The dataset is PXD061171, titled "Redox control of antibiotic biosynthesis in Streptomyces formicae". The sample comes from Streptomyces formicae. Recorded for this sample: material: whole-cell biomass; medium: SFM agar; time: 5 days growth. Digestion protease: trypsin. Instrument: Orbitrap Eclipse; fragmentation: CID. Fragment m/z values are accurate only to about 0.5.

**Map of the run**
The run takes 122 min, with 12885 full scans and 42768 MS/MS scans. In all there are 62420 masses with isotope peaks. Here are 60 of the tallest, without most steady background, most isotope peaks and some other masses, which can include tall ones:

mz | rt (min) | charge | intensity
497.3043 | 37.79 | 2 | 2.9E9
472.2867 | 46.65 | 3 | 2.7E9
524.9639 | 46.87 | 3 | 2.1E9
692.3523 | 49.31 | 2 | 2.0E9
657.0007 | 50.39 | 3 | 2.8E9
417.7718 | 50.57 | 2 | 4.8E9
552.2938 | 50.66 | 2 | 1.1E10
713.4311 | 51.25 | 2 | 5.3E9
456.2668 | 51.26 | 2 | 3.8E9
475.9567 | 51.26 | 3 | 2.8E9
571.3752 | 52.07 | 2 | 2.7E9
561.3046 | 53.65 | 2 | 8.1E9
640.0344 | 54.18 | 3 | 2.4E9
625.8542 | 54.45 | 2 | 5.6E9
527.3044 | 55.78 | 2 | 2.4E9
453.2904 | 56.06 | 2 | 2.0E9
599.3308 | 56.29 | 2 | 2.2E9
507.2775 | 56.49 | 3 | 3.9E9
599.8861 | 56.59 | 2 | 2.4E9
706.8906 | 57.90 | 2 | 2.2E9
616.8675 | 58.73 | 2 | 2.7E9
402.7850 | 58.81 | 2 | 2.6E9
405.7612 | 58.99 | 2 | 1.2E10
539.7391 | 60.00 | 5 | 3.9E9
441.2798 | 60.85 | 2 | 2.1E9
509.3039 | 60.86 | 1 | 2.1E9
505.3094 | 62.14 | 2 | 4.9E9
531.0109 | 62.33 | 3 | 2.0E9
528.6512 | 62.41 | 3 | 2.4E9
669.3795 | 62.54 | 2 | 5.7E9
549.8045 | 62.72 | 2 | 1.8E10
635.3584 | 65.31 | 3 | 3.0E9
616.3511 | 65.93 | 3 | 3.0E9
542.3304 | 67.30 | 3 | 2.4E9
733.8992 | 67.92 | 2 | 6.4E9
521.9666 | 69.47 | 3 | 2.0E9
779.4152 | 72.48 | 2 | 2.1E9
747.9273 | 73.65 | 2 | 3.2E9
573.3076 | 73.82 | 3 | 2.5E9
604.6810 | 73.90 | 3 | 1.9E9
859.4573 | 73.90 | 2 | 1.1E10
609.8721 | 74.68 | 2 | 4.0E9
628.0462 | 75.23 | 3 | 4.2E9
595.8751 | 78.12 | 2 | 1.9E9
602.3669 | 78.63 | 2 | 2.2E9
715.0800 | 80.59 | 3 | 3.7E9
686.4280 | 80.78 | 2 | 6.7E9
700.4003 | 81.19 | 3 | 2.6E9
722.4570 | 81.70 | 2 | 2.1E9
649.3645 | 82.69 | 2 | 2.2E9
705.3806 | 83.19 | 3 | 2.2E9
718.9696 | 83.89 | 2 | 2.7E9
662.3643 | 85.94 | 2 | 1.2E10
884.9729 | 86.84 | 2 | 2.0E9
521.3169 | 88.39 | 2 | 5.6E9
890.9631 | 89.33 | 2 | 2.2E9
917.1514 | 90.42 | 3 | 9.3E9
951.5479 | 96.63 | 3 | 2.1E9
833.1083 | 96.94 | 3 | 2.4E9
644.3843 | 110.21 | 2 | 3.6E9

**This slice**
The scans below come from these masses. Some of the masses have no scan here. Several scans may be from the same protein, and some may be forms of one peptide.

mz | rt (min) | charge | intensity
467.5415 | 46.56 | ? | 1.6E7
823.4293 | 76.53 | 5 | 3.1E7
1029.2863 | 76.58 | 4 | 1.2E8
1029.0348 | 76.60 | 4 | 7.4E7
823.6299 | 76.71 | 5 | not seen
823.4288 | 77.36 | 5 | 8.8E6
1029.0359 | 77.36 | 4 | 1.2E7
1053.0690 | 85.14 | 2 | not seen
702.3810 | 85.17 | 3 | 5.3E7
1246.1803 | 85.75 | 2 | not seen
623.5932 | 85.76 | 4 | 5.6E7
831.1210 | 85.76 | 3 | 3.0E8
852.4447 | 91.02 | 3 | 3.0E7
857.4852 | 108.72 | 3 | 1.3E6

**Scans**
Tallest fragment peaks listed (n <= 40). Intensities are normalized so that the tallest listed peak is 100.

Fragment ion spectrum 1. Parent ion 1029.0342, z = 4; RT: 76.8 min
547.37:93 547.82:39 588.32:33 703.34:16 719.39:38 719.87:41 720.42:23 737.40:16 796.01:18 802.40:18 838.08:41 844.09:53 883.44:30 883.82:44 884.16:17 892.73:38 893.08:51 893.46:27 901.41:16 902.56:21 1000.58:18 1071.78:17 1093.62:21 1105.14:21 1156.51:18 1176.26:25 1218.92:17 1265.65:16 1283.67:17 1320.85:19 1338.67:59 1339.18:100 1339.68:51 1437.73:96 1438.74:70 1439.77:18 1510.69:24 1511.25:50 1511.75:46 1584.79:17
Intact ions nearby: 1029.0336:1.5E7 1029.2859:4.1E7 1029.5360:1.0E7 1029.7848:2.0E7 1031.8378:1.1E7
Suggested sequence: (tmtpro)-SK(tmtpro)PGDPALVLTN(deam)GHC(cam)VESGFPGPGEVVVDQPSTR, favoured, 65%
Protein: Serine protease (KY5_5125, A0A291QFA6), if the peptide is right
Interpreted peaks: 547.37 -> b5²⁺, 588.32 -> y5, 703.34 -> y6, 719.39 -> y14²⁺, 737.40 -> b9²⁺, 796.01 -> b17³⁺, 802.40 -> y7, 844.09 -> b19³⁺, 883.44 -> y8-H2O, 893.08 -> b20³⁺, 901.41 -> y8, 1000.58 -> y9, 1071.78 -> b26³⁺, 1093.62 -> b5, 1156.51 -> y22²⁺, 1176.26 -> b29³⁺, 1218.92 -> b30³⁺, 1265.65 -> y12-H2O or b19²⁺, 1283.67 -> y12, 1320.85 -> y25²⁺, 1339.18 -> b20²⁺, 1437.73 -> y14, 1438.74 -> y14 13C, 1510.69 -> y29²⁺, 1584.79 -> y15

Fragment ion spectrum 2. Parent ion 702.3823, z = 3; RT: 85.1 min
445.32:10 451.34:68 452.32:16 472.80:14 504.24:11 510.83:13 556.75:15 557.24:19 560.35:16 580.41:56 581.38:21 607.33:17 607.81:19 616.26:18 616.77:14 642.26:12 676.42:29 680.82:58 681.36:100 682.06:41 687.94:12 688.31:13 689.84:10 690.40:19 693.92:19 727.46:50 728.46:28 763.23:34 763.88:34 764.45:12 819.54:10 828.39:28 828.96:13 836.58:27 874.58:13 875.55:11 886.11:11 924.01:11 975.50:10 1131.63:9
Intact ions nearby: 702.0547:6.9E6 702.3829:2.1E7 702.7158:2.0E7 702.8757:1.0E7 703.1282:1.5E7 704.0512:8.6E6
Suggested sequence: (tmtpro)-QAPNQTWTFFEK(tmtpro), secure, 99%
Protein: Uncharacterized protein (KY5_5610, A0A291QGE9)
Interpreted peaks: 451.34 -> y1, 452.32 -> y1 13C, 472.80 -> b6²⁺, 504.24 -> b2, 580.41 -> y2, 607.33 -> b8-H2O²⁺, 616.26 -> b8²⁺, 680.82 -> b9-H2O²⁺, 689.84 -> b9²⁺, 727.46 -> y3, 728.46 -> y3 13C, 763.23 -> b10²⁺, 874.58 -> y4, 975.50 -> y5

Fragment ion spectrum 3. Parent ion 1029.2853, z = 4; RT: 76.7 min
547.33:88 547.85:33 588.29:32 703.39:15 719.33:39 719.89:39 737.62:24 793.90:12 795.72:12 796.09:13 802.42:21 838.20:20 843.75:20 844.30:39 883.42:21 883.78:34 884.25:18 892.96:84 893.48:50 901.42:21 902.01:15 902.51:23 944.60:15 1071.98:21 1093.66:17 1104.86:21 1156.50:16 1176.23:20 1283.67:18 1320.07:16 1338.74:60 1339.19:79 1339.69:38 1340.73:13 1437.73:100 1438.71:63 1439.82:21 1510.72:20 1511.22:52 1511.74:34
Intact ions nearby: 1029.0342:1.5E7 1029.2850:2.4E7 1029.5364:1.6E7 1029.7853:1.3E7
Suggested sequence: (tmtpro)-SK(tmtpro)PGDPALVLTN(deam)GHC(cam)VESGFPGPGEVVVDQPSTR isolated at M+1, probable, 90%
Protein: Serine protease (KY5_5125, A0A291QFA6)
Interpreted peaks: 547.33 -> b5²⁺, 588.29 -> y5, 703.39 -> y6, 719.33 -> y14²⁺, 737.62 -> b9²⁺, 793.90 -> b10²⁺, 796.09 -> b17³⁺, 802.42 -> y7, 883.42 -> y8-H2O, 892.96 -> b20³⁺, 893.48 -> a3, 901.42 -> y8, 902.51 -> b12²⁺, 1093.66 -> b5, 1104.86 -> b27³⁺, 1156.50 -> y22²⁺, 1176.23 -> b29³⁺, 1283.67 -> y12, 1339.19 -> b20²⁺, 1437.73 -> y14, 1438.71 -> y14 13C, 1511.22 -> y29²⁺

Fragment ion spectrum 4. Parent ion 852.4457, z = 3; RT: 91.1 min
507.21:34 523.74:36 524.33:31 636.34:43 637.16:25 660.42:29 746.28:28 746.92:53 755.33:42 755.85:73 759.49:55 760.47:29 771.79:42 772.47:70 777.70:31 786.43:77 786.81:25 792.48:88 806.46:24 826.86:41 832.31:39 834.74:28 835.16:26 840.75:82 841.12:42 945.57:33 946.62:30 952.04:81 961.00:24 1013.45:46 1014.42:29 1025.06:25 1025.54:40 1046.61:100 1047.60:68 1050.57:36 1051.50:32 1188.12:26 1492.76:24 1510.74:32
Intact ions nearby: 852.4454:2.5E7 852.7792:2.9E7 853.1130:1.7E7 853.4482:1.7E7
Suggested sequence: (tmtpro)-LELVGETPAGTGIYTIESTHY, probable, 90%
Protein: Uncharacterized protein (KY5_5610, A0A291QGE9)
Interpreted peaks: 507.21 -> y4, 636.34 -> y5 or b10²⁺, 660.42 -> b3, 746.28 -> y14-H2O²⁺, 755.85 -> y14²⁺, 759.49 -> b4, 760.47 -> b4 13C, 771.79 -> b13²⁺, 945.57 -> b6, 961.00 -> b16²⁺, 1013.45 -> y8, 1014.42 -> y8 13C, 1025.54 -> b17²⁺, 1046.61 -> b7, 1047.60 -> b7 13C, 1188.12 -> b20²⁺

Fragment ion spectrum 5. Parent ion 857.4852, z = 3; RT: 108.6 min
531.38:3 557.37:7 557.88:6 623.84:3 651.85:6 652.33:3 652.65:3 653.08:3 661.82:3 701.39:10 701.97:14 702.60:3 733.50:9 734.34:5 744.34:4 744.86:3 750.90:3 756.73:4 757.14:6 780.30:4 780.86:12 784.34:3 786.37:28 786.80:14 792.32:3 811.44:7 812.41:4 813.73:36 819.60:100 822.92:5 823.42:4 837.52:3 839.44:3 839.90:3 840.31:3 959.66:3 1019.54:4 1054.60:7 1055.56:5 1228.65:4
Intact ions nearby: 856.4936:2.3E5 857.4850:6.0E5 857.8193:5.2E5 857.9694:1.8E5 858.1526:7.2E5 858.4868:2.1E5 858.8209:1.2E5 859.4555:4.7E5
Suggested sequence: (tmtpro)-FPALLITANGVDQPVTLTEAVP, uncertain, 60%
Protein: Uncharacterized protein (KY5_5610, A0A291QGE9), if the peptide is right
Interpreted peaks: 701.39 -> b11²⁺, 733.50 -> b4, 734.34 -> b4 13C, 811.44 -> y8-H2O, 812.41 -> y8-H2O 13C, 813.73 -> b13-H2O²⁺, 822.92 -> b13²⁺, 959.66 -> b6, 1054.60 -> y10, 1055.56 -> y10 13C

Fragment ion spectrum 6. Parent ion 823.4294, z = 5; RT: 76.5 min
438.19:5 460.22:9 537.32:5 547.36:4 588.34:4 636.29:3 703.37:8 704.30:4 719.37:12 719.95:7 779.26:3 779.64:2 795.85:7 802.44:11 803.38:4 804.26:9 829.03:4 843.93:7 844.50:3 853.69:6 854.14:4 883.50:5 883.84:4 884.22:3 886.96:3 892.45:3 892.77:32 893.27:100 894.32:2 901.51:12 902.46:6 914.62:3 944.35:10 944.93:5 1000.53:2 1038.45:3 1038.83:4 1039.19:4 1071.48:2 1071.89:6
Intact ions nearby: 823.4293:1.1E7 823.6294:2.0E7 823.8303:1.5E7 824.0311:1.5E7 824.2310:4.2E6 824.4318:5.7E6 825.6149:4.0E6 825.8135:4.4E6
Suggested sequence: (tmtpro)-SK(tmtpro)PGDPALVLTN(deam)GHC(cam)VESGFPGPGEVVVDQPSTR, favoured, 70%
Protein: Serine protease (KY5_5125, A0A291QFA6), if the peptide is right
Interpreted peaks: 460.22 -> y4, 547.36 -> b5²⁺, 588.34 -> y5, 703.37 -> y6, 704.30 -> y6 13C, 719.37 -> y14²⁺, 802.44 -> y7, 803.38 -> y7 13C, 883.50 -> y8-H2O, 892.77 -> b20³⁺, 901.51 -> y8, 902.46 -> y8 13C, 944.35 -> b22³⁺, 1000.53 -> y9

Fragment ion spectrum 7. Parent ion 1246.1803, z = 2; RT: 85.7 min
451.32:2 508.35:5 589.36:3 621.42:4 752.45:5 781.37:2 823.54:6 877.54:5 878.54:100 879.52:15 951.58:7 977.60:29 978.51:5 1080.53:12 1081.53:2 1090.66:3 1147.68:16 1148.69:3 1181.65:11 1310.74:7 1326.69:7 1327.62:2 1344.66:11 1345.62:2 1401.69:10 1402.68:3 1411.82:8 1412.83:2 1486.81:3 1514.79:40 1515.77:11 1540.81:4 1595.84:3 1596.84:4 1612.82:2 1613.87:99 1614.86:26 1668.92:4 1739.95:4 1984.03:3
Suggested sequence: (tmtpro)-GINYAQETYGIVPC(cam)LGK(tmtpro), secure, 99%
Protein: Serine protease (KY5_5125, A0A291QFA6)
Interpreted peaks: 451.32 -> y1, 508.35 -> y2, 589.36 -> b3, 621.42 -> y3, 752.45 -> b4, 781.37 -> y4, 823.54 -> b5, 878.54 -> y5, 879.52 -> y5 13C, 951.58 -> b6, 977.60 -> y6, 978.51 -> y6 13C, 1080.53 -> b7, 1081.53 -> b7 13C, 1090.66 -> y7, 1147.68 -> y8, 1148.69 -> y8 13C, 1181.65 -> b8, 1310.74 -> y9, 1326.69 -> b9-H2O, 1344.66 -> b9, 1345.62 -> b9 13C, 1401.69 -> b10, 1402.68 -> b10 13C, 1411.82 -> y10, 1412.83 -> y10 13C, 1486.81 -> a11, 1514.79 -> b11, 1515.77 -> b11 13C, 1540.81 -> y11, 1595.84 -> b12-H2O, 1596.84 -> b12-NH3, 1613.87 -> b12, 1614.86 -> b12 13C, 1668.92 -> y12, 1739.95 -> y13, 1984.03 -> b15

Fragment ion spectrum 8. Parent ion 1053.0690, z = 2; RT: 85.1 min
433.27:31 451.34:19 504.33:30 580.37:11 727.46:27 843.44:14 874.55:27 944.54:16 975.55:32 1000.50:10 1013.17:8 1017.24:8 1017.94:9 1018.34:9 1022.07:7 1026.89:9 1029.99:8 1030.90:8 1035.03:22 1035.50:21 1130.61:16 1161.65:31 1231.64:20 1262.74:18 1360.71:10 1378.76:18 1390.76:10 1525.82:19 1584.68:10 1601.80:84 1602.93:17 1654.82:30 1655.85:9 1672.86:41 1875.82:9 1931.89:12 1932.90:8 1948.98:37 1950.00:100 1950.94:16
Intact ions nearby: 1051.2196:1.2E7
The same neutral mass as scan 2, at another charge and at about the same time. The peaks in common include that scan's b2, y1, y2, y3, y4 and y5.
Suggested sequence: (tmtpro)-QAPNQTWTFFEK(tmtpro), secure, 99%
Protein: Uncharacterized protein (KY5_5610, A0A291QGE9)
Interpreted peaks: 433.27 -> b1, 451.34 -> y1, 504.33 -> b2, 580.37 -> y2, 727.46 -> y3, 843.44 -> b5, 874.55 -> y4, 944.54 -> b6, 975.55 -> y5, 1130.61 -> b7, 1161.65 -> y6, 1231.64 -> b8, 1262.74 -> y7, 1360.71 -> b9-H2O, 1378.76 -> b9, 1390.76 -> y8, 1525.82 -> b10, 1601.80 -> y10, 1602.93 -> y10 13C, 1654.82 -> b11, 1672.86 -> y11

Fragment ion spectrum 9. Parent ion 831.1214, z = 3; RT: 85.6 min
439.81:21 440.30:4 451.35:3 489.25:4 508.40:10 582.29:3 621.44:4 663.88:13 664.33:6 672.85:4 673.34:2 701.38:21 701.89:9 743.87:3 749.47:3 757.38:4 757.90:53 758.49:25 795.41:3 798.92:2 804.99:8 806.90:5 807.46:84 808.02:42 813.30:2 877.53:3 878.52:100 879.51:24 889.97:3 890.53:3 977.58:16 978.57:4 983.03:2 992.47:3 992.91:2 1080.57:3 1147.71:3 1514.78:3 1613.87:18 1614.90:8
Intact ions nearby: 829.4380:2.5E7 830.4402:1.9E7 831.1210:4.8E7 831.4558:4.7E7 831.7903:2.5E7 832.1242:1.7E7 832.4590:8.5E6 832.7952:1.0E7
The same neutral mass as scan 7, at another charge and at about the same time. The peaks in common include scan 7's b11, b12, y1, y2, y3, y5, y6 and y8.
Suggested sequence: (tmtpro)-GINYAQETYGIVPC(cam)LGK(tmtpro), probable, 90%
Protein: Serine protease (KY5_5125, A0A291QFA6)
Interpreted peaks: 439.81 -> y5²⁺, 451.35 -> y1, 489.25 -> y6²⁺, 508.40 -> y2, 582.29 -> b8-H2O²⁺, 621.44 -> y3, 663.88 -> b9-H2O²⁺, 672.85 -> b9²⁺, 701.38 -> b10²⁺, 757.90 -> b11²⁺, 807.46 -> b12²⁺, 878.52 -> y5, 879.51 -> y5 13C, 977.58 -> y6, 978.57 -> y6 13C, 992.47 -> b15²⁺, 1080.57 -> b7, 1147.71 -> y8, 1514.78 -> b11, 1613.87 -> b12, 1614.90 -> b12 13C

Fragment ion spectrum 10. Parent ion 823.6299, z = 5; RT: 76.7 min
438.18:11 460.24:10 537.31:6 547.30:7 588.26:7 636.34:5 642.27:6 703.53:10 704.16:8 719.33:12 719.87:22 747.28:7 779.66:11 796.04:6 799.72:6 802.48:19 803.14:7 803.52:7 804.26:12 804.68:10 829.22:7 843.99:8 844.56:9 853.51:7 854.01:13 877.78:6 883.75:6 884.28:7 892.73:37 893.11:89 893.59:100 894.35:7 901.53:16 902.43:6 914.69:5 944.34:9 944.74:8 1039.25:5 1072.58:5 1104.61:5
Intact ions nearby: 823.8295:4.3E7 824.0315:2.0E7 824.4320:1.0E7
Suggested sequence: (tmtpro)-SK(tmtpro)PGDPALVLTN(deam)GHC(cam)VESGFPGPGEVVVDQPSTR isolated at M+1, probable, 90%
Protein: Serine protease (KY5_5125, A0A291QFA6)
Interpreted peaks: 460.24 -> y4, 588.26 -> y5, 703.53 -> y6, 719.33 -> y14²⁺, 802.48 -> y7, 843.99 -> b19³⁺, 844.56 -> b11²⁺, 893.11 -> b20³⁺, 893.59 -> a3, 901.53 -> y8, 902.43 -> y8 13C, 944.34 -> b22³⁺

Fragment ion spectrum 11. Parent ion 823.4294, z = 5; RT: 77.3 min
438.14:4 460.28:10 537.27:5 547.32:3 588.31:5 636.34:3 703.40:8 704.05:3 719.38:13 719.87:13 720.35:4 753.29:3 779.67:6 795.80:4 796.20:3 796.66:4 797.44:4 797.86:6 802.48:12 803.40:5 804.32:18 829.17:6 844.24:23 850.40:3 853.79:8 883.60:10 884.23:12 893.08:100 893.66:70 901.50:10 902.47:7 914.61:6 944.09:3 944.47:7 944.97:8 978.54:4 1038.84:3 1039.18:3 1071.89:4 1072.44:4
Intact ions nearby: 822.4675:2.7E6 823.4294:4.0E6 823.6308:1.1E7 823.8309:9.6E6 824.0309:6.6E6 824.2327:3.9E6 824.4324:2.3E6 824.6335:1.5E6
Suggested sequence: (tmtpro)-SK(tmtpro)PGDPALVLTN(deam)GHC(cam)VESGFPGPGEVVVDQPSTR, uncertain, 60%
Protein: Serine protease (KY5_5125, A0A291QFA6), if the peptide is right
Interpreted peaks: 460.28 -> y4, 547.32 -> b5²⁺, 588.31 -> y5, 703.40 -> y6, 719.38 -> y14²⁺, 802.48 -> y7, 803.40 -> y7 13C, 893.08 -> b20³⁺, 893.66 -> a3, 901.50 -> y8, 902.47 -> y8 13C

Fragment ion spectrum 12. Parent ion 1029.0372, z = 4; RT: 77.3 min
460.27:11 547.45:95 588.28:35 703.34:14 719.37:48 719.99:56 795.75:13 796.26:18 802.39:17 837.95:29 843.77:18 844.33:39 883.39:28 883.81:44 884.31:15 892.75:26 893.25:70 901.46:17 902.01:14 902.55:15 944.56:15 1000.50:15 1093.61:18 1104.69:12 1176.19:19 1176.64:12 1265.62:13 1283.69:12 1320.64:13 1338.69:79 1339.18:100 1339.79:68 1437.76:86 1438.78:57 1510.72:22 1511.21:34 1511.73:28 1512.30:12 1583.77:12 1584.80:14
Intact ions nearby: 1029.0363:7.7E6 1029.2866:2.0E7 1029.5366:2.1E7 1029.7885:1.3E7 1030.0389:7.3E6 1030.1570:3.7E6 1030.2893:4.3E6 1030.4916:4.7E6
Suggested sequence: (tmtpro)-SK(tmtpro)PGDPALVLTN(deam)GHC(cam)VESGFPGPGEVVVDQPSTR, favoured, 80%
Protein: Serine protease (KY5_5125, A0A291QFA6), if the peptide is right
Interpreted peaks: 460.27 -> y4, 547.45 -> b5²⁺, 588.28 -> y5, 703.34 -> y6, 719.37 -> y14²⁺, 795.75 -> b17³⁺, 802.39 -> y7, 883.39 -> y8-H2O, 901.46 -> y8, 902.01 -> b12²⁺, 1000.50 -> y9, 1093.61 -> b5, 1104.69 -> b27³⁺, 1176.19 -> b29³⁺, 1265.62 -> y12-H2O or b19²⁺, 1283.69 -> y12, 1320.64 -> y25²⁺, 1339.18 -> b20²⁺, 1437.76 -> y14, 1438.78 -> y14 13C, 1511.21 -> y29²⁺, 1584.80 -> y15

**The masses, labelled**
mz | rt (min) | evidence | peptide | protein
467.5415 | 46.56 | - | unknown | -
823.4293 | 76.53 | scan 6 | (tmtpro)-SK(tmtpro)PGDPALVLTN(deam)GHC(cam)VESGFPGPGEVVVDQPSTR (uncertain) | Serine protease (A0A291QFA6), if the peptide is right
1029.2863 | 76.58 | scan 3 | (tmtpro)-SK(tmtpro)PGDPALVLTN(deam)GHC(cam)VESGFPGPGEVVVDQPSTR isolated at M+1 | Serine protease (A0A291QFA6)
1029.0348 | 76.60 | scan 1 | (tmtpro)-SK(tmtpro)PGDPALVLTN(deam)GHC(cam)VESGFPGPGEVVVDQPSTR (uncertain) | Serine protease (A0A291QFA6), if the peptide is right
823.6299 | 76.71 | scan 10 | (tmtpro)-SK(tmtpro)PGDPALVLTN(deam)GHC(cam)VESGFPGPGEVVVDQPSTR isolated at M+1 | Serine protease (A0A291QFA6)
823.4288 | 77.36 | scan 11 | (tmtpro)-SK(tmtpro)PGDPALVLTN(deam)GHC(cam)VESGFPGPGEVVVDQPSTR (uncertain) | Serine protease (A0A291QFA6), if the peptide is right
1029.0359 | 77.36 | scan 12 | (tmtpro)-SK(tmtpro)PGDPALVLTN(deam)GHC(cam)VESGFPGPGEVVVDQPSTR (uncertain) | Serine protease (A0A291QFA6), if the peptide is right
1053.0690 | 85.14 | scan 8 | (tmtpro)-QAPNQTWTFFEK(tmtpro) | Uncharacterized protein (A0A291QGE9)
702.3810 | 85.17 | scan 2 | (tmtpro)-QAPNQTWTFFEK(tmtpro) | Uncharacterized protein (A0A291QGE9)
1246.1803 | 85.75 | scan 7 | (tmtpro)-GINYAQETYGIVPC(cam)LGK(tmtpro) | Serine protease (A0A291QFA6)
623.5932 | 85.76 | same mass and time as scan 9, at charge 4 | (tmtpro)-GINYAQETYGIVPC(cam)LGK(tmtpro) | Serine protease (A0A291QFA6)
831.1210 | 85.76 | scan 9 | (tmtpro)-GINYAQETYGIVPC(cam)LGK(tmtpro) | Serine protease (A0A291QFA6)
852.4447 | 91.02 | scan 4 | (tmtpro)-LELVGETPAGTGIYTIESTHY | Uncharacterized protein (A0A291QGE9)
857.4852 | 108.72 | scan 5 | (tmtpro)-FPALLITANGVDQPVTLTEAVP (uncertain) | Uncharacterized protein (A0A291QGE9), if the peptide is right

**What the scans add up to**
- Scans 2, 4 and 8: 2 peptides of Uncharacterized protein (KY5_5610, A0A291QGE9). These scans cover residues 42-62 and 128-139 of its 140 residues. Scan 5 may belong here too.
- Scans 3, 7, 9 and 10: 2 peptides of Serine protease (KY5_5125, A0A291QFA6). These scans cover residues 65-98 and 253-269 of its 290 residues. Scans 1, 6, 11 and 12 may belong here too.